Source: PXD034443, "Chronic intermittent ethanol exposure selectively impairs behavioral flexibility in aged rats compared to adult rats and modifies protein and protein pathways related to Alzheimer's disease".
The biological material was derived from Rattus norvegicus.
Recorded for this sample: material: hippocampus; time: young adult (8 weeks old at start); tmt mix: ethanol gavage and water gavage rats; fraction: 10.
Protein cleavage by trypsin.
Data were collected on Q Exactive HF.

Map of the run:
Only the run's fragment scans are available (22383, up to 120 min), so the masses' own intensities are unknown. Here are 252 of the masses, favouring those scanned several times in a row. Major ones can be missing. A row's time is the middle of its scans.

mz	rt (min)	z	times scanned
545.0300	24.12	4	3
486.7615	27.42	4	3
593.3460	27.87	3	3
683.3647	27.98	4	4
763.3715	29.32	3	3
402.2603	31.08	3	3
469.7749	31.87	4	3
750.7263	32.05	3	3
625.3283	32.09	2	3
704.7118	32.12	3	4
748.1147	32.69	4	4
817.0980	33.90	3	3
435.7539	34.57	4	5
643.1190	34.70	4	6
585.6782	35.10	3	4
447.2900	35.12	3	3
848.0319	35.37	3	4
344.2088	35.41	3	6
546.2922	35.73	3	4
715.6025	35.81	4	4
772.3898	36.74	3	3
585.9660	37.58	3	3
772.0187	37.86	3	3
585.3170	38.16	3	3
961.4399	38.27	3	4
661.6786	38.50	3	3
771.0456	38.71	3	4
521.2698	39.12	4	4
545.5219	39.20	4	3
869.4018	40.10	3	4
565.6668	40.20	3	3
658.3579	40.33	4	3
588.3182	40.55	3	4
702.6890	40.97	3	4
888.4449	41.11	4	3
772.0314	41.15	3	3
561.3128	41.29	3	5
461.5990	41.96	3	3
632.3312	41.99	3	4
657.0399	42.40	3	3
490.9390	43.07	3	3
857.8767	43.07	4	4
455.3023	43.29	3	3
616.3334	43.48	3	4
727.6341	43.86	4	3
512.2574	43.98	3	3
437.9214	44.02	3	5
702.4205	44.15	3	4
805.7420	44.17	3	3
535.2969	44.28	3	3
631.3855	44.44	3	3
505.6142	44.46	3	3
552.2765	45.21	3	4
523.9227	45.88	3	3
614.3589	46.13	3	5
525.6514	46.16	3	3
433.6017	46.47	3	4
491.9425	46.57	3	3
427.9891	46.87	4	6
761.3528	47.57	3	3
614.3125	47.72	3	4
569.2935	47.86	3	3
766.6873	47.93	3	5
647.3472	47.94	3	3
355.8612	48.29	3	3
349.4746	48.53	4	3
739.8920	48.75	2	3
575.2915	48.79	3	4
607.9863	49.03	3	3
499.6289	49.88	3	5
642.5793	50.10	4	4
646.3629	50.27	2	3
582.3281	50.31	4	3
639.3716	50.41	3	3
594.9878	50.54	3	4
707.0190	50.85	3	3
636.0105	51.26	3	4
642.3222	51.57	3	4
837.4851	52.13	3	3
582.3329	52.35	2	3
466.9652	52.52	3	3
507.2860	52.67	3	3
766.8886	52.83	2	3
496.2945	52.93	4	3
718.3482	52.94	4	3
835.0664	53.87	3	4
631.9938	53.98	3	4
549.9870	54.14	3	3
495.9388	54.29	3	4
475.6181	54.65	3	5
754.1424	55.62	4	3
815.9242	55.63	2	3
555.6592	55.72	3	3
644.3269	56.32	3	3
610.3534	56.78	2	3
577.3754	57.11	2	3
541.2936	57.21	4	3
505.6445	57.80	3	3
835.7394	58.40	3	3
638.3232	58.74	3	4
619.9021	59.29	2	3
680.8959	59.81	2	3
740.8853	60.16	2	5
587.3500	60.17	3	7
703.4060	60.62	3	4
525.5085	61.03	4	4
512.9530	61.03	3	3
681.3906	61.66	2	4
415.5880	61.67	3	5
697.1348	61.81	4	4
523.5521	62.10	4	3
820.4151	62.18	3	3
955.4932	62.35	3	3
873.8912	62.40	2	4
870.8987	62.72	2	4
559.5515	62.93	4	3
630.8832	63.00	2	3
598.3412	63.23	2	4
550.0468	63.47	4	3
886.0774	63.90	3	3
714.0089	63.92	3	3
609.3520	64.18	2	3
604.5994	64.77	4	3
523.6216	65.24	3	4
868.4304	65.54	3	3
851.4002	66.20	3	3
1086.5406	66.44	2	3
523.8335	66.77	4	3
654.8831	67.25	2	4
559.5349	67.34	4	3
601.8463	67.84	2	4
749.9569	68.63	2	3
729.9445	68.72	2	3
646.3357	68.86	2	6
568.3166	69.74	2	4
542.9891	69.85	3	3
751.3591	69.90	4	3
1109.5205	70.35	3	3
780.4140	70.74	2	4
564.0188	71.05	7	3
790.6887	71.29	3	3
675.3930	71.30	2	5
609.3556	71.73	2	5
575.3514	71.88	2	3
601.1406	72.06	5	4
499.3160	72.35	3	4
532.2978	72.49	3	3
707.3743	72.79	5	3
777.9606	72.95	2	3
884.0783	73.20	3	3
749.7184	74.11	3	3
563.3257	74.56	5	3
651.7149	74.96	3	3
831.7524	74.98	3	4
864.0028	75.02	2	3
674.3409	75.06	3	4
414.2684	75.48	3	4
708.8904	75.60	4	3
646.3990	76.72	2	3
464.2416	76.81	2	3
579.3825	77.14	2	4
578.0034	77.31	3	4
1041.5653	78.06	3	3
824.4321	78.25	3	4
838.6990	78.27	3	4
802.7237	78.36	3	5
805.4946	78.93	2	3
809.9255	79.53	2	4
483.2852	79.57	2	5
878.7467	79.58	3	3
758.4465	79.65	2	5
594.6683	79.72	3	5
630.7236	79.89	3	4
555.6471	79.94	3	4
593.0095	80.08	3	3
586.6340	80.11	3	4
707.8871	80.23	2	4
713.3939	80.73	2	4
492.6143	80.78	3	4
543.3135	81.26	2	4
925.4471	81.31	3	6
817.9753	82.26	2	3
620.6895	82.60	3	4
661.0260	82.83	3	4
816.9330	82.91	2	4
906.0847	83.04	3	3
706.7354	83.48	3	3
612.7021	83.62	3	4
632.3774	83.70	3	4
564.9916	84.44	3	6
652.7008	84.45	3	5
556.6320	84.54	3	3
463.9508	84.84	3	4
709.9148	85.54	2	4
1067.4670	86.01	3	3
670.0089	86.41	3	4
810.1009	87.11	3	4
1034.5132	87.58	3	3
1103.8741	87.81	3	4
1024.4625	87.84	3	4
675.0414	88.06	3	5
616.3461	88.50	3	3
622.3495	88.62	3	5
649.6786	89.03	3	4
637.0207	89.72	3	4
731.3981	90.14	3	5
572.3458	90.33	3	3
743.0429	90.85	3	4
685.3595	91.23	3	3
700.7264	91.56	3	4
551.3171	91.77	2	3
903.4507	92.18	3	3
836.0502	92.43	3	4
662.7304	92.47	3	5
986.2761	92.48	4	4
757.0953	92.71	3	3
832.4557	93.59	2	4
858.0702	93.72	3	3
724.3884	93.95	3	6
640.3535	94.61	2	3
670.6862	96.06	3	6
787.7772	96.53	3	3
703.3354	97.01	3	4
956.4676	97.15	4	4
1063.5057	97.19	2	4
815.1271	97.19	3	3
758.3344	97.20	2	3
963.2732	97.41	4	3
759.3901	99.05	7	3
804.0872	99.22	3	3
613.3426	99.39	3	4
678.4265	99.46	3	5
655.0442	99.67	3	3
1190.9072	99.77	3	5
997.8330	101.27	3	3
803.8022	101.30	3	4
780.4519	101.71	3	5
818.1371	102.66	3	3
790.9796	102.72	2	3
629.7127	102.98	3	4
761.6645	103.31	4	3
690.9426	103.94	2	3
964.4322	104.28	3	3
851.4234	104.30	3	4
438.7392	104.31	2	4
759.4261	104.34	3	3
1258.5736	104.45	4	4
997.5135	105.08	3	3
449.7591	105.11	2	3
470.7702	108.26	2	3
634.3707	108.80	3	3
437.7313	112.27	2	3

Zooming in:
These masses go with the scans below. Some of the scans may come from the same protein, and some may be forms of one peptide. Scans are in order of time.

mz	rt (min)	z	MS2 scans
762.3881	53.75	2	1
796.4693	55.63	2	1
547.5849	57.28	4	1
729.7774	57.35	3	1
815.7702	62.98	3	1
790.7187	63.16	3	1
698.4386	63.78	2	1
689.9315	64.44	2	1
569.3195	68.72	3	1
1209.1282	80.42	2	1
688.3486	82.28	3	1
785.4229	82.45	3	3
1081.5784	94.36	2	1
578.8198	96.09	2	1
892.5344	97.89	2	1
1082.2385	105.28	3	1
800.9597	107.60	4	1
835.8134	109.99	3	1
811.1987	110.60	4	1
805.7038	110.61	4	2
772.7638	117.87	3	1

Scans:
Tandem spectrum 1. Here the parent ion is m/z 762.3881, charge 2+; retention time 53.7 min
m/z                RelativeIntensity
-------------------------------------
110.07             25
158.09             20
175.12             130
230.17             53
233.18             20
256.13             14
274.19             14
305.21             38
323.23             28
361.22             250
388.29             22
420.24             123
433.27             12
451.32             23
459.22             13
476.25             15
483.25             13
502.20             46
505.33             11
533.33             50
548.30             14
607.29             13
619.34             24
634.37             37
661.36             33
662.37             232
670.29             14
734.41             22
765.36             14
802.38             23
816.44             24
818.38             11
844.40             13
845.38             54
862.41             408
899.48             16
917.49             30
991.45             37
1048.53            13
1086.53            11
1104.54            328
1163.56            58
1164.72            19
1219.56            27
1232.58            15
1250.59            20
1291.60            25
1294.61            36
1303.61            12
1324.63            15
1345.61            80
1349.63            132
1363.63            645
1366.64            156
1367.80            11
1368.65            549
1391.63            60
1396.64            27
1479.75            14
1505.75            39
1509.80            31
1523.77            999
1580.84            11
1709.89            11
Match: (tmtpro)-DLEPGTMDSVR - very high, 99%
Protein: Tubulin beta-2A chain (Tubb2a, P85108) (or a close relative)
Peak labels: 1523.77 -> p, 862.41 -> y8, 1104.54 -> y10, 361.22 -> y3, 662.37 -> b3, 175.12 -> y1, 420.24 -> b1, 1163.56 -> b8, 845.38 -> y8-NH3, 533.33 -> b2, 502.20 -> int(PGTMD), 305.21 -> whole tag, 991.45 -> y9, 634.37 -> a3, 917.49 -> b6, 816.44 -> b5, 158.09 -> y1-NH3, 1250.59 -> b9, 899.48 -> b6-H2O, 1232.58 -> b9-H2O, 476.25 -> y4, 274.19 -> y2, 256.13 -> int(PGT), 765.36 -> y7, 459.22 -> y4-NH3, 844.40 -> y8-H2O, 1048.53 -> b7, 607.29 -> y5, 505.33 -> a2, 1086.53 -> y10-H2O

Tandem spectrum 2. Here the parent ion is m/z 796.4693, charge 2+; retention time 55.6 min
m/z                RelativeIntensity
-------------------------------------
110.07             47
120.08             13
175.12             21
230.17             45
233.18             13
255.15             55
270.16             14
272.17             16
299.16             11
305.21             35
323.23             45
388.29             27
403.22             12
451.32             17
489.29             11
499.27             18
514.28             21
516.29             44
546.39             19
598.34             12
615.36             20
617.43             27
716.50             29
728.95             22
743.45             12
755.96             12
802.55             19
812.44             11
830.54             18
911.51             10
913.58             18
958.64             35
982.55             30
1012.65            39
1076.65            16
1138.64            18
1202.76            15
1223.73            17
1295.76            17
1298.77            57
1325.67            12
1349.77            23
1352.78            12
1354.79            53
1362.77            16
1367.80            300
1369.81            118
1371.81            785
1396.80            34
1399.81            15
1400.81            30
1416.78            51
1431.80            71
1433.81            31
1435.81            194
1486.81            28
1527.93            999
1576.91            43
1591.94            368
Match: (tmtpro)-KLAVNM(ox)VPFPR - low, 60% or K(tmtpro)LAVNM(ox)VPFPR - very low, 25%
Positional isomers that this scan does not fully resolve.
Protein: Tubulin beta-2A chain (Tubb2a, P85108) (or a close relative)
Peak labels, assuming the first: 1591.94 -> p, 255.15 -> y2-NH3, 516.29 -> y4, 1012.65 -> b7-CH4SO, 305.21 -> whole tag, 982.55 -> y9-CH4SO, 716.50 -> b4, 617.43 -> b3, 175.12 -> y1, 615.36 -> y5, 802.55 -> a5, 546.39 -> b2, 830.54 -> b5, 499.27 -> y4-NH3, 913.58 -> b6-CH4SO, 272.17 -> y2, 1076.65 -> b7, 1399.81 -> b10-H2O, 120.08 -> immonium F, 598.34 -> y5-NH3, 812.44 -> y7-CH4SO, 489.29 -> b6++, 911.51 -> y8-CH4SO

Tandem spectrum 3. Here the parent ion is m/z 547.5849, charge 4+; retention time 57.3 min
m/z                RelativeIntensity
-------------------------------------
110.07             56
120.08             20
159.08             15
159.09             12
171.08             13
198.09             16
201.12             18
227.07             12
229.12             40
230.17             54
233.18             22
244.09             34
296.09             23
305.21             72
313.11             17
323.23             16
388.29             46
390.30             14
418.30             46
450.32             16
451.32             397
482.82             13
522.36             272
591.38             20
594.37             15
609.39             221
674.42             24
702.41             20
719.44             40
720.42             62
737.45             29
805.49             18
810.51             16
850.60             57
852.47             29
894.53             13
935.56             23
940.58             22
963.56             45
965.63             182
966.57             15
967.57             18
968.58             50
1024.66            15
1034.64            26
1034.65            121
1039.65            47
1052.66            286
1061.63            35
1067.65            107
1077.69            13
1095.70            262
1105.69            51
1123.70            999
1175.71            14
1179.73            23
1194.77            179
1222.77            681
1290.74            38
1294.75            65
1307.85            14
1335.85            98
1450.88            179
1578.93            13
Match: (tmtpro)-LK(tmtpro)DSAVLDQSAK(tmtpro) - very high, 99%
Protein: Rab11 family-interacting protein 5 (Rab11fip5, A0A0G2K1W1)
Peak labels: 1123.70 -> b5, 1222.77 -> b6, 451.32 -> y1, 1052.66 -> b4, 522.36 -> y2, 1095.70 -> a5, 609.39 -> y3, 965.63 -> b3, 1194.77 -> a6, 1450.88 -> b8, 1034.65 -> b4-H2O, 1335.85 -> b7, 305.21 -> whole tag, 720.42 -> y4-NH3, 850.60 -> b2, 1105.69 -> b5-H2O, 418.30 -> b1, 229.12 -> int(LD), 719.44 -> y4-H2O, 244.09 -> int(DQ), 737.45 -> y4, 852.47 -> y5, 591.38 -> y3-H2O, 201.12 -> int(LD-CO), 159.08 -> int(SA), 1024.66 -> a4, 1307.85 -> a7, 390.30 -> a1, 1578.93 -> b9

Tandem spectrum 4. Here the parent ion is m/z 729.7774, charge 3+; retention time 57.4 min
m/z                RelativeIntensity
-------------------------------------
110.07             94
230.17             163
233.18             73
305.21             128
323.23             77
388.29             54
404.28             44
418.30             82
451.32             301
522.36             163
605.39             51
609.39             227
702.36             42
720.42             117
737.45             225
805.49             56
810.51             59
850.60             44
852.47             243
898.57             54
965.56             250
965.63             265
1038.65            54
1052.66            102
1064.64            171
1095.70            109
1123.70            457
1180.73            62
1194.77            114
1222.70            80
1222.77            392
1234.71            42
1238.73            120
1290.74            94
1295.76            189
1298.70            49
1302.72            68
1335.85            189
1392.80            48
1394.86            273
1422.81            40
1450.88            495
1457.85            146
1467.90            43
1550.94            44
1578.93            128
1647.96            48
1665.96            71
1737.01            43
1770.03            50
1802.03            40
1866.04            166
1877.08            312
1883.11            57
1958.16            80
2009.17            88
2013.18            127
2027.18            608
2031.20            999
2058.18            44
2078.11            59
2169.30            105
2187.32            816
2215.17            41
Same neutral mass as scan 3, at another charge and at about the same time. The peaks in common include that scan's b7, b8, b9, y1, y2, y3, y4 and y5.
Match: (tmtpro)-LK(tmtpro)DSAVLDQSAK(tmtpro) - very high, 99%
Protein: Rab11 family-interacting protein 5 (Rab11fip5, A0A0G2K1W1)
Peak labels: 2187.32 -> p, 1450.88 -> b8, 1123.70 -> b5, 1222.77 -> b6, 451.32 -> y1, 965.63 -> b3, 965.56 -> y6, 852.47 -> y5, 609.39 -> y3, 737.45 -> y4, 1335.85 -> b7, 522.36 -> y2, 1578.93 -> b9, 305.21 -> whole tag, 720.42 -> y4-NH3, 1194.77 -> a6, 1095.70 -> a5, 1052.66 -> b4, 418.30 -> b1, 1222.70 -> y9, 1665.96 -> b10, 1770.03 -> y11, 1647.96 -> b10-H2O, 850.60 -> b2, 1550.94 -> a9, 1737.01 -> b11

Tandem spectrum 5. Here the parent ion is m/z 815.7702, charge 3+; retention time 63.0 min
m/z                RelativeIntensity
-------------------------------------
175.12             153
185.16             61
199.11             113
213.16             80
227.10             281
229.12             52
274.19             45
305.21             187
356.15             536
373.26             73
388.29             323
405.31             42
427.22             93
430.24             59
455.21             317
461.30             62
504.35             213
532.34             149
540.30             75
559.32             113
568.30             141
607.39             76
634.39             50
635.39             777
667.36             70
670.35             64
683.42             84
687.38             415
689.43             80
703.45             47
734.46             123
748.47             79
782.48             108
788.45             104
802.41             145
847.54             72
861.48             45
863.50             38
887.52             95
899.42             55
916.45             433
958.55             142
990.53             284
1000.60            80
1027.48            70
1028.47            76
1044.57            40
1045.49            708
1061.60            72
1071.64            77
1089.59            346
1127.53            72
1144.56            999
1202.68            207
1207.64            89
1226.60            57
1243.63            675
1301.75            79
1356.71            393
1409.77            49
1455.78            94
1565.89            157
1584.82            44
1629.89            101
Match: MAK(tmtpro)PEEVLVVENDQGEVVR - very high, 99%
Protein: Exportin-1 (Xpo1, Q80U96)
Peak labels: 1144.56 -> y10, 635.39 -> b3, 1045.49 -> y9, 1243.63 -> y11, 356.15 -> int(PEE), 916.45 -> y8, 687.38 -> y6, 1356.71 -> y12, 1089.59 -> b7, 455.21 -> int(PEEV), 990.53 -> b6, 227.10 -> int(PE), 504.35 -> int(AK(tmtpro)), 1202.68 -> b8, 305.21 -> whole tag, 175.12 -> y1, 802.41 -> y7, 568.30 -> int(PEEVL), 199.11 -> int(PE-CO), 559.32 -> y5, 788.45 -> int(K(tmtpro)PEE), 1455.78 -> y13, 213.16 -> int(VL), 1301.75 -> b9, 607.39 -> a3, 1028.47 -> y9-NH3, 373.26 -> y3, 1061.60 -> a7, 1127.53 -> y10-NH3, 667.36 -> int(PEEVLV), 1027.48 -> y9-H2O, 670.35 -> y6-NH3, 185.16 -> int(VL-CO), 1226.60 -> y11-NH3, 899.42 -> y8-NH3, 229.12 -> int(EV), 861.48 -> b5, 274.19 -> y2, 1584.82 -> y14

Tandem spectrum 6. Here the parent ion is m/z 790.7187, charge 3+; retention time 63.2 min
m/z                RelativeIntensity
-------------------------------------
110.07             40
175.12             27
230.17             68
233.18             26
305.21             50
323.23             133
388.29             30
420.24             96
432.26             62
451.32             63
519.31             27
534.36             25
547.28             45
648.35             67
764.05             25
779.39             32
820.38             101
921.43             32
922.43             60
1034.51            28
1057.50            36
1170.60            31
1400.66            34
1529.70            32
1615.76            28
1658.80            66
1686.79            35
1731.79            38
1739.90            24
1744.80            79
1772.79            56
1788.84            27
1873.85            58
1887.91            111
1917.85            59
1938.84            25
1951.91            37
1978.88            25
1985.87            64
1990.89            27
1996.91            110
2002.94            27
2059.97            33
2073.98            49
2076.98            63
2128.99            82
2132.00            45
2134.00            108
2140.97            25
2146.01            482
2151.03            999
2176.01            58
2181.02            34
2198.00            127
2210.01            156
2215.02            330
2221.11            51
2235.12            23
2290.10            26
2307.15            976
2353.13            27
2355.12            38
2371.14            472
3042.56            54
Match: (tmtpro)-DVEMGNSVIEENEM(ox)K(tmtpro), carrying a sodium ion in place of a proton (+21.982 Da) at an undetermined site - low, 40% or something unlisted - low, 60%
Protein: Excitatory amino acid transporter 1 (Slc1a3, P24942), if the peptide is right
Peak labels: 420.24 -> b1, 1744.80 -> a13, 648.35 -> b3, 1658.80 -> y12-CH4SO, 451.32 -> y1, 1772.79 -> b13, 305.21 -> whole tag, 1057.50 -> y6-CH4SO, 1400.66 -> b10, 779.39 -> b4, 1529.70 -> b11, 1170.60 -> y7-CH4SO, 519.31 -> b2, 534.36 -> y2-CH4SO

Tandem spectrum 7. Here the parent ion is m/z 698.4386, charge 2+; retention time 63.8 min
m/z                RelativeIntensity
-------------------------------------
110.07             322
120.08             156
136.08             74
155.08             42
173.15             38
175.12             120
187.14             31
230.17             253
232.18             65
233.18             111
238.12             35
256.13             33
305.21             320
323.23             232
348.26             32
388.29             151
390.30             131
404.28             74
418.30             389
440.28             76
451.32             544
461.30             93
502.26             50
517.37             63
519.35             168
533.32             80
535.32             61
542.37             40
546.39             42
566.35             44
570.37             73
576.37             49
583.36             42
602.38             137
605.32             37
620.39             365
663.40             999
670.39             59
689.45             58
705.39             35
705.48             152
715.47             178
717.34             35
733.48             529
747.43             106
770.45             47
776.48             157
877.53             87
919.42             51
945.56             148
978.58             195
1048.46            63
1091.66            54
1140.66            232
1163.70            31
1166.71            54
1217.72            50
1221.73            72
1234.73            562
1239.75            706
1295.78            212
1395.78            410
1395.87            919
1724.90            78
Match: (tmtpro)-LTTLPDK(tmtpro) - very high, 99%
Protein: 3-hydroxyacyl-CoA dehydrogenase type-2 (Hsd17b10, O70351)
Peak labels: 663.40 -> y3, 1395.87 -> p, 451.32 -> y1, 733.48 -> b4, 418.30 -> b1, 620.39 -> b3, 305.21 -> whole tag, 978.58 -> y6, 715.47 -> b4-H2O, 519.35 -> b2, 776.48 -> y4, 705.48 -> a4, 945.56 -> b6, 602.38 -> b3-H2O, 390.30 -> a1, 877.53 -> y5, 566.35 -> y2

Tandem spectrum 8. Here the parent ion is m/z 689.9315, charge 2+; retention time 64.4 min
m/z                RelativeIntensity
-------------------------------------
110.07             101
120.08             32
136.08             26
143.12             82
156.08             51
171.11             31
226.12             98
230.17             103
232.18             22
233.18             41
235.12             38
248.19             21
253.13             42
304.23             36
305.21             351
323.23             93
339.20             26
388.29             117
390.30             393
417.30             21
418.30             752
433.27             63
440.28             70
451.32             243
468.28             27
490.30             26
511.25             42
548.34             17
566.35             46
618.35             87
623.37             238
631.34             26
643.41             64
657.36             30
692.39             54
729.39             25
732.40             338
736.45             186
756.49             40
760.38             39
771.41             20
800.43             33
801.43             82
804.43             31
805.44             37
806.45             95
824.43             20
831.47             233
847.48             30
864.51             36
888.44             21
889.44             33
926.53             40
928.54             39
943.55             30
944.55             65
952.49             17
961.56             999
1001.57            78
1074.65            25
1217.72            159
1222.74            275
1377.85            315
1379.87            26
Match: (tmtpro)-IPQIGDK(tmtpro) - very high, 99%
Protein: DNA-directed RNA polymerase subunit beta (Polr2b, A6JCV0)
Peak labels: 961.56 -> y6, 418.30 -> b1, 390.30 -> a1, 305.21 -> whole tag, 451.32 -> y1, 623.37 -> y3, 736.45 -> y4, 226.12 -> int(PQ), 143.12 -> int(IG-CO), 643.41 -> b3, 566.35 -> y2, 511.25 -> int(PQIGD), 756.49 -> b4, 928.54 -> b6, 864.51 -> y5, 171.11 -> int(IG), 943.55 -> y6-H2O, 847.48 -> y5-NH3, 339.20 -> int(PQI), 548.34 -> y2-H2O

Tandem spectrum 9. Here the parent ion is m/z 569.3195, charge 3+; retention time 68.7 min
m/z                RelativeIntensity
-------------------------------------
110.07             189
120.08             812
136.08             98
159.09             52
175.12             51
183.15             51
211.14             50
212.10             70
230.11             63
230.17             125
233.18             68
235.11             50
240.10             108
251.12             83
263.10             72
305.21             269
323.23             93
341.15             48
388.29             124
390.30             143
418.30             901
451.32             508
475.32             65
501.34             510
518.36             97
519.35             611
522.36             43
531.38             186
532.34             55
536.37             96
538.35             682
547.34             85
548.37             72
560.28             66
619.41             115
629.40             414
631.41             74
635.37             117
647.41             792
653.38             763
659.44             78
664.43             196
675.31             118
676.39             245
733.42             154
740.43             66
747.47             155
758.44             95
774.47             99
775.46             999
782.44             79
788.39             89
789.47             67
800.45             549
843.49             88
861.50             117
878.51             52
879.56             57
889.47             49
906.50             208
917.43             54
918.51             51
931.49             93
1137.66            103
Match: (tmtpro)-LTQQMFDSK(tmtpro) - very high, 99%
Protein: Tubulin beta-2A chain (Tubb2a, P85108) (or a close relative)
Peak labels: 775.46 -> b4, 418.30 -> b1, 120.08 -> immonium F, 647.41 -> b3, 653.38 -> y3, 538.35 -> y2, 519.35 -> b2, 800.45 -> y4, 501.34 -> b2-H2O, 451.32 -> y1, 629.40 -> b3-H2O, 305.21 -> whole tag, 906.50 -> b5, 747.47 -> a4, 390.30 -> a1, 635.37 -> y3-H2O, 619.41 -> a3, 758.44 -> b4-NH3, 931.49 -> y5, 782.44 -> y4-H2O, 263.10 -> int(FD), 212.10 -> int(TQ-H2O), 230.11 -> int(TQ), 878.51 -> a5, 235.11 -> int(FD-CO), 889.47 -> b5-NH3

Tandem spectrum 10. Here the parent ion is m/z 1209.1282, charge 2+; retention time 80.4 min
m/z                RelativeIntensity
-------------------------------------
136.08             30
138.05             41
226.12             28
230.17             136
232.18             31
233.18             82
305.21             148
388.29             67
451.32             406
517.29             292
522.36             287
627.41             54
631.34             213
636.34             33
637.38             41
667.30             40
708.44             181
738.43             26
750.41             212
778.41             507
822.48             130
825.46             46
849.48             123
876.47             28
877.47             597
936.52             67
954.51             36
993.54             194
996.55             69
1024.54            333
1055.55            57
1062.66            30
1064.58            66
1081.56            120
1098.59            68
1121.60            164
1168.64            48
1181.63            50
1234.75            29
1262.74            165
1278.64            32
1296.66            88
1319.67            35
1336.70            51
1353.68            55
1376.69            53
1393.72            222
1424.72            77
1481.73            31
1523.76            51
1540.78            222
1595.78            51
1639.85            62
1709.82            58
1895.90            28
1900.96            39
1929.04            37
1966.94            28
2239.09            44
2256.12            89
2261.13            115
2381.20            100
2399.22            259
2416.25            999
Match: (tmtpro)-PDNFVFGQSGAGNNWAK(tmtpro) - very high, 99%
Protein: Tubulin beta-2A chain (Tubb2a, P85108) (or a close relative)
Peak labels: 877.47 -> b5, 778.41 -> b4, 451.32 -> y1, 1024.54 -> b6, 517.29 -> b2, 522.36 -> y2, 1393.72 -> y11, 1540.78 -> y12, 631.34 -> b3, 750.41 -> a4, 993.54 -> y6, 708.44 -> y3, 1121.60 -> y8, 305.21 -> whole tag, 822.48 -> y4, 849.48 -> a5, 1081.56 -> b7, 1296.66 -> b9, 1424.72 -> b11, 996.55 -> a6, 936.52 -> y5, 1064.58 -> y7, 1639.85 -> y13, 1709.82 -> b14, 1353.68 -> b10, 1376.69 -> y11-NH3, 1595.78 -> b13, 1523.76 -> y12-NH3, 1336.70 -> y10, 1900.96 -> y15, 1319.67 -> y10-NH3, 1278.64 -> b9-H2O, 1481.73 -> b12, 1966.94 -> b16, 1895.90 -> b15

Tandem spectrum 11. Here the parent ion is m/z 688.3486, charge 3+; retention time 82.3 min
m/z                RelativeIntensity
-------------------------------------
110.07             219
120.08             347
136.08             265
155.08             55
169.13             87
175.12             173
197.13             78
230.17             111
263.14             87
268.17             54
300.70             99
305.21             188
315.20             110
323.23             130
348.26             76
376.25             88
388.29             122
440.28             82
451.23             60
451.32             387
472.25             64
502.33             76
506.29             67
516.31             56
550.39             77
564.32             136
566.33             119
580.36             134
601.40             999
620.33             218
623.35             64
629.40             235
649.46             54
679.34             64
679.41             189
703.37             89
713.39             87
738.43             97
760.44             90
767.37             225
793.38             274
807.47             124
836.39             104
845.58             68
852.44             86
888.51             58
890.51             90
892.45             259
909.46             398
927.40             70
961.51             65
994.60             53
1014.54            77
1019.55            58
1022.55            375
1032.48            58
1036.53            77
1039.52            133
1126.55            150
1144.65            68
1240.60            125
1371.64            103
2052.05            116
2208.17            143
Match: (tmtpro)-SNNM(ox)C(cam)IIGGFTQMIR as its M+1 isotope - very high, 99%
Protein: Mitochondrial adenyl nucleotide antiporter SLC25A25 (Slc25a25, Q8K3P6)
Peak labels: 909.46 -> y8, 1022.55 -> y9, 120.08 -> immonium F, 767.37 -> b4, 620.33 -> b3, 305.21 -> whole tag, 175.12 -> y1, 703.37 -> b4-CH4SO, 852.44 -> y7, 927.40 -> b5, 506.29 -> b2

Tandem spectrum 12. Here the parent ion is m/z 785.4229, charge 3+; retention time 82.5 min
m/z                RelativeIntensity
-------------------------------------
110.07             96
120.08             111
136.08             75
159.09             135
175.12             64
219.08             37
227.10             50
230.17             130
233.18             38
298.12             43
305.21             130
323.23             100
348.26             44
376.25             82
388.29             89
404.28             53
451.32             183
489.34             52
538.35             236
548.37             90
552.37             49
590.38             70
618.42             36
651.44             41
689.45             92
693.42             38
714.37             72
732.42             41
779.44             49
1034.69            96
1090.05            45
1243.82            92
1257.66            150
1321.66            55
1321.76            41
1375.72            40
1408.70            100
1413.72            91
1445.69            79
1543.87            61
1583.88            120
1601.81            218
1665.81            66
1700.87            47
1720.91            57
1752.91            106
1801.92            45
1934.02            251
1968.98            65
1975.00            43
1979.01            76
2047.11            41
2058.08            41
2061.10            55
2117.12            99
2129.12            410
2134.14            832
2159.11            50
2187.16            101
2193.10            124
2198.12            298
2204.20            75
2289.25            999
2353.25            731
Match: (tmtpro)-ALTVPELTQQM(ox)FDSK(tmtpro) + a sodium ion in place of a proton (+21.982 Da) (site open) - low, 40% or something unlisted - low, 60%
Protein: Tubulin beta-2A chain (Tubb2a, P85108) (or a close relative), if the peptide is right
Peak labels: 538.35 -> y2, 1601.81 -> y11-CH4SO, 451.32 -> y1, 305.21 -> whole tag, 120.08 -> immonium F, 1752.91 -> b13-CH4SO, 689.45 -> b4, 376.25 -> b1, 1979.01 -> y14, 590.38 -> b3, 1665.81 -> y11, 489.34 -> b2, 1700.87 -> y12-CH4SO, 1801.92 -> y13-CH4SO, 348.26 -> a1, 1375.72 -> y9-CH4SO

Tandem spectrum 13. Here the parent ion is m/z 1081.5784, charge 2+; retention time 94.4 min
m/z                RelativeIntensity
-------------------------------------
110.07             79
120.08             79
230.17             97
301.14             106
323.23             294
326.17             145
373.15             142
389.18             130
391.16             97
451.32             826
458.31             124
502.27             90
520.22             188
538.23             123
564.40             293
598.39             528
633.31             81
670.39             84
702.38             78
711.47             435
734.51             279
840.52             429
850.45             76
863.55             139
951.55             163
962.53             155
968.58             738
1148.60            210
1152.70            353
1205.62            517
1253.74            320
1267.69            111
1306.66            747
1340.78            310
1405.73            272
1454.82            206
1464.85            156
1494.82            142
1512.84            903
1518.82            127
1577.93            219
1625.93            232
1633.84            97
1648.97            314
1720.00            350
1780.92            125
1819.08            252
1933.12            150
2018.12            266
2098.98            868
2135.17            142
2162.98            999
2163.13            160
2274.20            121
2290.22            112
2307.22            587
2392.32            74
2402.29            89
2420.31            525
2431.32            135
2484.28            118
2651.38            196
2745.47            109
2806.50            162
Match: MSATFIGNSTAIQELFK(tmtpro) - very high, 99%
Protein: Tubulin beta-2A chain (Tubb2a, P85108) (or a close relative)
Peak labels: 451.32 -> y1, 968.58 -> y5, 598.39 -> y2, 711.47 -> y3, 840.52 -> y4, 1152.70 -> y7, 1253.74 -> y8, 1340.78 -> y9, 1454.82 -> y10, 520.22 -> b5-H2O, 951.55 -> y5-NH3, 373.15 -> b4-H2O, 1494.82 -> y11-NH3, 538.23 -> b5, 391.16 -> b4, 633.31 -> b6-H2O, 120.08 -> immonium F

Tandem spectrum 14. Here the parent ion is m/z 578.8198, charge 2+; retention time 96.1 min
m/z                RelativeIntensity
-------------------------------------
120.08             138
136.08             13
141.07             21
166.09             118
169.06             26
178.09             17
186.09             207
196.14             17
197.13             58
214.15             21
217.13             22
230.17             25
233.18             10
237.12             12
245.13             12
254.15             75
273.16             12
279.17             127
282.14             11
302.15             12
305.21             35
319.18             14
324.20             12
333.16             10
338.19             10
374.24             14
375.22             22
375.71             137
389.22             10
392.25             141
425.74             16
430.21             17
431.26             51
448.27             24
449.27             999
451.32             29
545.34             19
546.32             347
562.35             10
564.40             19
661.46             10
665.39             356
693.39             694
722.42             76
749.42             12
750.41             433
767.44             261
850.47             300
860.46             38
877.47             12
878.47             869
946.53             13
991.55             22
Match: (tmtpro)-SGPFGQIF - low, 50% or (tmtpro)-SGPFGQLF - low, 50%
Leucine and isoleucine cannot be told apart here.
Protein: Tubulin beta-2A chain (Tubb2a, P85108) (or a close relative)
Peak labels, assuming the first: 449.27 -> b2, 878.47 -> b6, 693.39 -> b4, 750.41 -> b5, 665.39 -> a4, 546.32 -> b3, 850.47 -> a6, 186.09 -> int(GQ), 392.25 -> b1, 120.08 -> immonium F, 279.17 -> y2, 166.09 -> y1, 722.42 -> a5, 431.26 -> b2-H2O, 860.46 -> b6-H2O, 305.21 -> whole tag, 991.55 -> b7, 217.13 -> int(PF-CO), 430.21 -> int(PFGQ), 245.13 -> int(PF), 302.15 -> int(GPF), 333.16 -> int(FGQ), 389.22 -> y3-H2O

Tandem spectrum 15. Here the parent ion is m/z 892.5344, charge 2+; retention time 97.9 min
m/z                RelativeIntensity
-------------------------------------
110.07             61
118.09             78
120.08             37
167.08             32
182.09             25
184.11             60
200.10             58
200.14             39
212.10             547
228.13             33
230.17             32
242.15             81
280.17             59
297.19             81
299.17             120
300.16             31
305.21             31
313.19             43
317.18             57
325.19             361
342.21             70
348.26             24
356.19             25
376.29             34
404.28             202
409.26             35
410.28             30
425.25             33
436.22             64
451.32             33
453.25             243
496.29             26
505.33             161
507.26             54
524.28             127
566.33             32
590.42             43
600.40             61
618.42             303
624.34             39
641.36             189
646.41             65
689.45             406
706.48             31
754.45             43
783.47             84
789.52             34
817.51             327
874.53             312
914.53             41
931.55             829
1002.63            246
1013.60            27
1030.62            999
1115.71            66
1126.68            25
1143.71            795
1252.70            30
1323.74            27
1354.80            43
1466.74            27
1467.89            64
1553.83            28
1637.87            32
Match: (tmtpro)-VTIAQGGVLPNIQAV - very high, 99%
Protein: Histone H2A type 1-C (P0C169) (or a close relative)
Peak labels: 1030.62 -> b8, 931.55 -> b7, 1143.71 -> b9, 212.10 -> int(PN), 689.45 -> b4, 325.19 -> int(LPN), 817.51 -> b5, 874.53 -> b6, 618.42 -> b3, 1002.63 -> a8, 453.25 -> int(PNIQ), 404.28 -> b1, 641.36 -> y6, 505.33 -> b2, 524.28 -> int(PNIQA), 299.17 -> y3-H2O, 242.15 -> int(IQ), 118.09 -> y1, 1115.71 -> a9, 1467.89 -> b12, 600.40 -> b3-H2O, 184.11 -> int(PN-CO), 200.10 -> int(AQ), 317.18 -> y3, 313.19 -> int(IAQ), 1354.80 -> b11, 754.45 -> y7, 590.42 -> a3, 914.53 -> b7-NH3, 200.14 -> int(NI-CO), 624.34 -> y6-NH3, 789.52 -> a5, 376.29 -> a1, 228.13 -> int(NI), 305.21 -> whole tag, 300.16 -> y3-NH3, 1013.60 -> b8-NH3, 1126.68 -> b9-NH3, 356.19 -> int(NIQ)

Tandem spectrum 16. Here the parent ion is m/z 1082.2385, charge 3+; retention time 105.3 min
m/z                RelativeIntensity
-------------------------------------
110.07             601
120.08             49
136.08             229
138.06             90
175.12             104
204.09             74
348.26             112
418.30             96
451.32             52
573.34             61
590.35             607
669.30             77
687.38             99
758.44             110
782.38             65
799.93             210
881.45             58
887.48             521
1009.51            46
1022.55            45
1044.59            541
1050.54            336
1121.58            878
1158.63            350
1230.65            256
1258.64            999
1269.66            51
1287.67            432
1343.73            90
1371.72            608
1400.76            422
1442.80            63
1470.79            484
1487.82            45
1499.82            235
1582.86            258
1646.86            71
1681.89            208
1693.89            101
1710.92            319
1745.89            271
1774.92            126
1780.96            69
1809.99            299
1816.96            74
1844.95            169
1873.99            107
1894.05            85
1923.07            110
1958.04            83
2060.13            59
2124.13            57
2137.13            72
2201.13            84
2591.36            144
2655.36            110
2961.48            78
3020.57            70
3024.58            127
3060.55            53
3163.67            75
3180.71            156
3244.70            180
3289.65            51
Match: (tmtpro)-LGDPAEYAHLVQM(ox)VIENPFLNGEVIR - very high, 99%
Protein: 3-hydroxyacyl-CoA dehydrogenase type-2 (Hsd17b10, O70351)
Peak labels: 1258.64 -> b9, 1121.58 -> b8, 1371.72 -> b10, 590.35 -> b3, 110.07 -> immonium H, 1044.59 -> y9, 887.48 -> b6, 1470.79 -> b11, 1287.67 -> y11, 1400.76 -> y12, 1158.63 -> y10, 1050.54 -> b7, 1710.92 -> y15-CH4SO, 1809.99 -> y16-CH4SO, 1745.89 -> b13, 1582.86 -> y14-CH4SO, 1230.65 -> a9, 1499.82 -> y13, 136.08 -> immonium Y, 799.93 -> b12++, 1681.89 -> b13-CH4SO, 3244.70 -> p, 1844.95 -> b14, 2591.36 -> y23-CH4SO, 1774.92 -> y15, 758.44 -> b5, 2655.36 -> y23, 1923.07 -> y17-CH4SO, 1873.99 -> y16, 175.12 -> y1, 687.38 -> y6, 418.30 -> b1, 1343.73 -> a10, 1894.05 -> b15-CH4SO, 2201.13 -> b17, 1958.04 -> b15, 669.30 -> int(PAEYAH), 1816.96 -> a14, 2137.13 -> b17-CH4SO, 1646.86 -> y14, 1780.96 -> b14-CH4SO, 1442.80 -> a11, 573.34 -> y5, 2060.13 -> y18-CH4SO, 2124.13 -> y18, 1269.66 -> y11-H2O, 120.08 -> immonium F, 1022.55 -> a7

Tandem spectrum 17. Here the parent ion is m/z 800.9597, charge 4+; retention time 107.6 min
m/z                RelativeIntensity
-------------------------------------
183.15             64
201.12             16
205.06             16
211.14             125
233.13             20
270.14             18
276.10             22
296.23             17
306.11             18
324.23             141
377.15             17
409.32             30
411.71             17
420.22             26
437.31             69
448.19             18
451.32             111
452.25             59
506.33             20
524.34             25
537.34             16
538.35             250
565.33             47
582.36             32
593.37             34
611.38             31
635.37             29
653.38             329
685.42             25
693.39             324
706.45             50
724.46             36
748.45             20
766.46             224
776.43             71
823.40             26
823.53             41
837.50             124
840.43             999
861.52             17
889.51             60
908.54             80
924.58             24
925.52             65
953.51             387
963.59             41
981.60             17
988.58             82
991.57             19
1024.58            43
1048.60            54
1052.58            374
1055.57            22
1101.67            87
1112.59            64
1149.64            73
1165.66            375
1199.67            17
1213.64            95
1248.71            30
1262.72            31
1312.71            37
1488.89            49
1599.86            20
Match: (tmtpro)-M(diox)LQMLVLPLIISSLVTGM(ox)AALDSK(tmtpro) - moderate, 70% or (tmtpro)-MLQM(diox)LVLPLIISSLVTGM(ox)AALDSK(tmtpro) - very low, 20%
Positional isomers that this scan does not fully resolve.
Protein: Excitatory amino acid transporter 1 (Slc1a3, P24942)
Peak labels, assuming the first: 840.43 -> b4, 953.51 -> b5, 1165.66 -> b7, 1052.58 -> b6, 653.38 -> y3, 538.35 -> y2, 766.46 -> y4, 324.23 -> int(LPL), 211.14 -> int(LP), 837.50 -> y5, 451.32 -> y1, 1213.64 -> y9, 908.54 -> y6, 1149.64 -> y9-CH4SO, 437.31 -> int(LPLI), 925.52 -> a5, 1112.59 -> y8, 183.15 -> int(LP-CO), 1048.60 -> y8-CH4SO, 1488.89 -> b10, 1024.58 -> a6, 1312.71 -> y10, 1262.72 -> b8, 611.38 -> int(PLIISS), 1248.71 -> y10-CH4SO, 635.37 -> y3-H2O, 823.40 -> b4-NH3, 524.34 -> int(PLIIS), 1055.57 -> y7, 276.10 -> int(GM(ox)A), 1599.86 -> y13, 748.45 -> y4-H2O, 991.57 -> y7-CH4SO, 306.11 -> int(TGM(ox)), 377.15 -> int(TGM(ox)A), 201.12 -> int(IS), 205.06 -> int(GM(ox))

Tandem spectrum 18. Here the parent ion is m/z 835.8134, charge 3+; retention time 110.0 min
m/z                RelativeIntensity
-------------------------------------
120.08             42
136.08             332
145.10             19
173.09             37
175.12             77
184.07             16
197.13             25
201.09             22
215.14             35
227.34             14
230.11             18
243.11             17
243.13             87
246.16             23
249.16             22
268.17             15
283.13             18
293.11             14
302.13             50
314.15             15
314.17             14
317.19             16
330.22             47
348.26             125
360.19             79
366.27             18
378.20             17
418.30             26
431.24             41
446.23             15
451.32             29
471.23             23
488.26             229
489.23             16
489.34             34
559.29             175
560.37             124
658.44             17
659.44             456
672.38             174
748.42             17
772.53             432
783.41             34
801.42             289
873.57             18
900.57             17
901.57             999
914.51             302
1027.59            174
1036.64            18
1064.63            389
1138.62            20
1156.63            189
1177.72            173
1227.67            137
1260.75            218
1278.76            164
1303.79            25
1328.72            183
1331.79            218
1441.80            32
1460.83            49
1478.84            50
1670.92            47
Match: (tmtpro)-LAAVLEYLTAEILELAGNAAR - very high, 99%
Protein: Histone H2A type 1-C (P0C169) (or a close relative)
Peak labels: 901.57 -> b6, 659.44 -> b4, 772.53 -> b5, 1064.63 -> b7, 136.08 -> immonium Y, 914.51 -> y9, 801.42 -> y8, 488.26 -> y5, 1260.75 -> b9-H2O, 1331.79 -> b10-H2O, 1156.63 -> y11, 1328.72 -> y13, 559.29 -> y6, 672.38 -> y7, 1027.59 -> y10, 1177.72 -> b8, 1278.76 -> b9, 1227.67 -> y12, 560.37 -> b3, 243.13 -> int(LE), 360.19 -> int(YLT-H2O), 175.12 -> y1, 1478.84 -> b11, 302.13 -> int(TAE), 1460.83 -> b11-H2O, 431.24 -> y4, 173.09 -> int(TA), 215.14 -> int(LT), 783.41 -> y8-H2O, 489.34 -> b2, 1441.80 -> y14, 418.30 -> b1, 197.13 -> int(LT-H2O), 246.16 -> y2, 471.23 -> y5-NH3, 201.09 -> int(AE), 1138.62 -> y11-H2O, 145.10 -> int(TA-CO), 1036.64 -> a7, 873.57 -> a6, 243.11 -> int(AGN), 378.20 -> int(YLT), 317.19 -> y3, 314.15 -> int(AGNA), 293.11 -> int(EY), 314.17 -> int(AEI)

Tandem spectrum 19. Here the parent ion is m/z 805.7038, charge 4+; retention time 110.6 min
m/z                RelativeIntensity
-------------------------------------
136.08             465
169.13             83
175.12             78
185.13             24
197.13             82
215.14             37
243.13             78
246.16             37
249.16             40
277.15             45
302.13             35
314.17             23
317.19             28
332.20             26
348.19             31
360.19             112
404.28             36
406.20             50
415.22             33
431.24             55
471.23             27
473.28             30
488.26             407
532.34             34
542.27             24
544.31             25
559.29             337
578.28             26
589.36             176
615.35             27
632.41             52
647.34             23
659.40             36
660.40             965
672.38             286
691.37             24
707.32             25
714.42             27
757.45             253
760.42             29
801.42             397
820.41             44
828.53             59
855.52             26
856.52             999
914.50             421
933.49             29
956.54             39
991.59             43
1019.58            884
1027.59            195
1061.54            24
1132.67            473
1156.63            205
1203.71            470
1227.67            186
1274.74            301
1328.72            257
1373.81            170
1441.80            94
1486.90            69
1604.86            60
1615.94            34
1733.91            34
Compared with scan 18, this peptide measures about 714.37 Da heavier. The peaks in common include scan 18's y7, y8, y9, y10, y11, y12, y13 and y14. Shifted by that mass: scan 18's b1 to 1132.67 (b9 here), b2 to 1203.71 (b10 here), b3 to 1274.74 (b11 here), b4 to 1373.81 (b12 here), b5 to 1486.90 (b13 here).
Match: (tmtpro)-VGAGAPVYLAAVLEYLTAEILELAGNAAR - very high, 99%
Protein: Histone H2A type 1-C (P0C169) (or a close relative)
Peak labels: 856.52 -> b7, 660.40 -> b5, 1019.58 -> b8, 1132.67 -> b9, 1203.71 -> b10, 136.08 -> immonium Y, 914.50 -> y9, 488.26 -> y5, 801.42 -> y8, 559.29 -> y6, 1274.74 -> b11, 672.38 -> y7, 1328.72 -> y13, 757.45 -> b6, 1156.63 -> y11, 1027.59 -> y10, 1227.67 -> y12, 589.36 -> b4, 1373.81 -> b12, 360.19 -> int(PVY), 1441.80 -> y14, 169.13 -> int(PV-CO), 197.13 -> int(PV), 175.12 -> y1, 243.13 -> int(LE), 1486.90 -> b13, 1604.86 -> y15, 828.53 -> a7, 431.24 -> y4, 632.41 -> a5, 406.20 -> int(LEY), 277.15 -> int(YL), 991.59 -> a8, 249.16 -> int(YL-CO), 246.16 -> y2, 215.14 -> int(LT), 404.28 -> b1, 302.13 -> int(TAE), 532.34 -> b3, 1733.91 -> y16, 1615.94 -> b14, 415.22 -> int(LTAE), 348.19 -> int(YLA), 473.28 -> int(PVYL), 317.19 -> y3, 471.23 -> y5-NH3, 615.35 -> int(PVYLAA), 544.31 -> int(PVYLA), 185.13 -> int(LA), 542.27 -> y6-NH3, 314.17 -> int(AEI)

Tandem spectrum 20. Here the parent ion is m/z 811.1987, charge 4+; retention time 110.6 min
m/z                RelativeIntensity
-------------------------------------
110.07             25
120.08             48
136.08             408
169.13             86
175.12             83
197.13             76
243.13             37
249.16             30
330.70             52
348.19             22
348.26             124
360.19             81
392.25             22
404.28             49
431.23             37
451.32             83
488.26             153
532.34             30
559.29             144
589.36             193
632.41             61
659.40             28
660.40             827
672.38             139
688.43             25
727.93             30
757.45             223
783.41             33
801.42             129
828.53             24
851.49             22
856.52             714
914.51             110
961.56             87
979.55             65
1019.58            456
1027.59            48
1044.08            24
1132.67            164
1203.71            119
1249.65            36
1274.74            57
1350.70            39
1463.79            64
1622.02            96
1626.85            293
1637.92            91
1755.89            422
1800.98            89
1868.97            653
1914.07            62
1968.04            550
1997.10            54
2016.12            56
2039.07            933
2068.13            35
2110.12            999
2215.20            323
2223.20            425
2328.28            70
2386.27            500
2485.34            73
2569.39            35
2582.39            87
Compared with scan 19, the neutral mass is about 21.98 Da heavier. The peaks in common include that scan's y1, y4, y5, y6, y7, y8, y9 and y10. Moved by the same mass: that scan's y12 to 1249.65, y13 to 1350.70, y14 to 1463.79, y15 to 1626.85, y16 to 1755.89.
Match: (tmtpro)-VGAGAPVYLAAVLEYLTAEILELAGNAAR with a sodium ion in place of a proton (+21.982 Da) (unlocalised) - high, 90%
Protein: Histone H2A type 1-C (P0C169) (or a close relative)
Peak labels: 2110.12 -> y20, 2039.07 -> y19, 660.40 -> b5, 856.52 -> b7, 1868.97 -> y17, 1968.04 -> y18, 2386.27 -> y22, 1019.58 -> b8, 2223.20 -> y21, 1755.89 -> y16, 136.08 -> immonium Y, 2215.20 -> b19, 1626.85 -> y15, 757.45 -> b6, 589.36 -> b4, 1132.67 -> b9, 488.26 -> y5, 559.29 -> y6, 672.38 -> y7, 801.42 -> y8, 1203.71 -> b10, 914.51 -> y9, 2582.39 -> y24, 169.13 -> int(PV-CO), 175.12 -> y1, 360.19 -> int(PVY), 197.13 -> int(PV), 2485.34 -> y23, 2328.28 -> b20, 1463.79 -> y14, 632.41 -> a5, 1274.74 -> b11, 404.28 -> b1, 1027.59 -> y10, 1350.70 -> y13, 243.13 -> int(LE), 431.23 -> y4, 1249.65 -> y12, 783.41 -> y8-H2O, 532.34 -> b3, 828.53 -> a7, 348.19 -> int(YLA)

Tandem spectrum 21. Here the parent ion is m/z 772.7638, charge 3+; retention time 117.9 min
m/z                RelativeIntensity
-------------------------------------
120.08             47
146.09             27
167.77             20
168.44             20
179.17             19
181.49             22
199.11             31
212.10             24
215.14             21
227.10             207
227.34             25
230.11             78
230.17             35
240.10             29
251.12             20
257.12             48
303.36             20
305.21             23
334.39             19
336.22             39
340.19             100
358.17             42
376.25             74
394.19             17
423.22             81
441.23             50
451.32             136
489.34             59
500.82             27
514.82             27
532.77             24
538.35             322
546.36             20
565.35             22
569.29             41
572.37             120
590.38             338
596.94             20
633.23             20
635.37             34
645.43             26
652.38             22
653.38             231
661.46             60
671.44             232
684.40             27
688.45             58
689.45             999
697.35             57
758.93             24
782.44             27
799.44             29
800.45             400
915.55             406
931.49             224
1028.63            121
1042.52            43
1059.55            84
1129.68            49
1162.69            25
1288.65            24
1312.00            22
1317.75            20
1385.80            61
Compared with scan 9, the neutral mass is about 610.33 Da heavier. Recurring here: that scan's y1, y2, y3, y4 and y5. Shifted by that mass: that scan's b1 to 1028.63 (b7 here), b2 to 1129.68 (b8 here), b4 to 1385.80 (b10 here).
Match: (tmtpro)-ALTVPELTQQMFDSK(tmtpro) - very high, 99%
Protein: Tubulin beta-2A chain (Tubb2a, P85108) (or a close relative)
Peak labels: 689.45 -> b4, 915.55 -> b6, 800.45 -> y4, 590.38 -> b3, 538.35 -> y2, 671.44 -> b4-H2O, 653.38 -> y3, 931.49 -> y5, 227.10 -> int(PE), 451.32 -> y1, 1028.63 -> b7, 572.37 -> b3-H2O, 340.19 -> int(PEL), 1059.55 -> y6, 230.11 -> int(TQ), 376.25 -> b1, 1385.80 -> b10, 661.46 -> a4, 489.34 -> b2, 697.35 -> int(PELTQQ), 441.23 -> int(PELT), 1129.68 -> b8, 257.12 -> int(QQ), 120.08 -> immonium F, 1042.52 -> y6-NH3, 358.17 -> int(TQQ), 569.29 -> int(PELTQ), 635.37 -> y3-H2O, 199.11 -> int(PE-CO), 782.44 -> y4-H2O, 1288.65 -> y8, 212.10 -> int(TQ-H2O), 305.21 -> whole tag, 215.14 -> int(LT)

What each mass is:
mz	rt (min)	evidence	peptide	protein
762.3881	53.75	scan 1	(tmtpro)-DLEPGTMDSVR	Tubb2a (or a close relative)
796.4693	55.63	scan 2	(tmtpro)-KLAVNM(ox)VPFPR (site uncertain)	Tubb2a (or a close relative)
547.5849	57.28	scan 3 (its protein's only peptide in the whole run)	(tmtpro)-LK(tmtpro)DSAVLDQSAK(tmtpro)	Rab11fip5 (rests on one peptide)
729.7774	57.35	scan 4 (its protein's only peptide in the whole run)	(tmtpro)-LK(tmtpro)DSAVLDQSAK(tmtpro)	Rab11fip5 (rests on one peptide)
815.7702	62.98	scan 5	MAK(tmtpro)PEEVLVVENDQGEVVR	Xpo1
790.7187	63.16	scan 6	(tmtpro)-DVEMGNSVIEENEM(ox)K(tmtpro), carrying a sodium ion in place of a proton (+21.982 Da) at an undetermined site (only a guess)	Slc1a3, if the peptide is right
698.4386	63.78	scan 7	(tmtpro)-LTTLPDK(tmtpro)	Hsd17b10
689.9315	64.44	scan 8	(tmtpro)-IPQIGDK(tmtpro)	Polr2b
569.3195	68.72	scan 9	(tmtpro)-LTQQMFDSK(tmtpro)	Tubb2a (or a close relative)
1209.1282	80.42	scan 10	(tmtpro)-PDNFVFGQSGAGNNWAK(tmtpro)	Tubb2a (or a close relative)
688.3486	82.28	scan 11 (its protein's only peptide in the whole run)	(tmtpro)-SNNM(ox)C(cam)IIGGFTQMIR as its M+1 isotope	Slc25a25 (rests on one peptide)
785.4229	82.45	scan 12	(tmtpro)-ALTVPELTQQM(ox)FDSK(tmtpro) + a sodium ion in place of a proton (+21.982 Da) (site open) (only a guess)	Tubb2a (or a close relative), if the peptide is right
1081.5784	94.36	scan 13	MSATFIGNSTAIQELFK(tmtpro)	Tubb2a (or a close relative)
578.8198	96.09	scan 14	(tmtpro)-SGPFGQIF (I or L uncertain)	Tubb2a (or a close relative)
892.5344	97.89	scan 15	(tmtpro)-VTIAQGGVLPNIQAV	Histone H2A type 1-C (P0C169) (or a close relative)
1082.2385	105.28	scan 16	(tmtpro)-LGDPAEYAHLVQM(ox)VIENPFLNGEVIR	Hsd17b10
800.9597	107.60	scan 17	(tmtpro)-M(diox)LQMLVLPLIISSLVTGM(ox)AALDSK(tmtpro) (site uncertain)	Slc1a3
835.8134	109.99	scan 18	(tmtpro)-LAAVLEYLTAEILELAGNAAR	Histone H2A type 1-C (P0C169) (or a close relative)
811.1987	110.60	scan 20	(tmtpro)-VGAGAPVYLAAVLEYLTAEILELAGNAAR with a sodium ion in place of a proton (+21.982 Da) (unlocalised)	Histone H2A type 1-C (P0C169) (or a close relative)
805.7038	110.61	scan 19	(tmtpro)-VGAGAPVYLAAVLEYLTAEILELAGNAAR	Histone H2A type 1-C (P0C169) (or a close relative)
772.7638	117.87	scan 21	(tmtpro)-ALTVPELTQQMFDSK(tmtpro)	Tubb2a (or a close relative)

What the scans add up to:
- Scans 1, 2, 9, 10, 13, 14 and 21: 7 peptides of Tubulin beta-2A chain (Tubb2a, P85108). These scans cover residues 67-85, 87-103, 252-262, 283-297 and 363-379 of its 445 residues. Each could also come from a close relative. Scan 12 may belong here too.
- Scans 7 and 16: 2 peptides of 3-hydroxyacyl-CoA dehydrogenase type-2 (Hsd17b10, O70351). These scans cover residues 206-212 and 227-252 of its 261 residues.
- Scans 15, 18, 19 and 20: 3 peptides of Histone H2A type 1-C (P0C169). These scans cover residues 44-72 and 101-115 of its 130 residues. Each could also come from a close relative.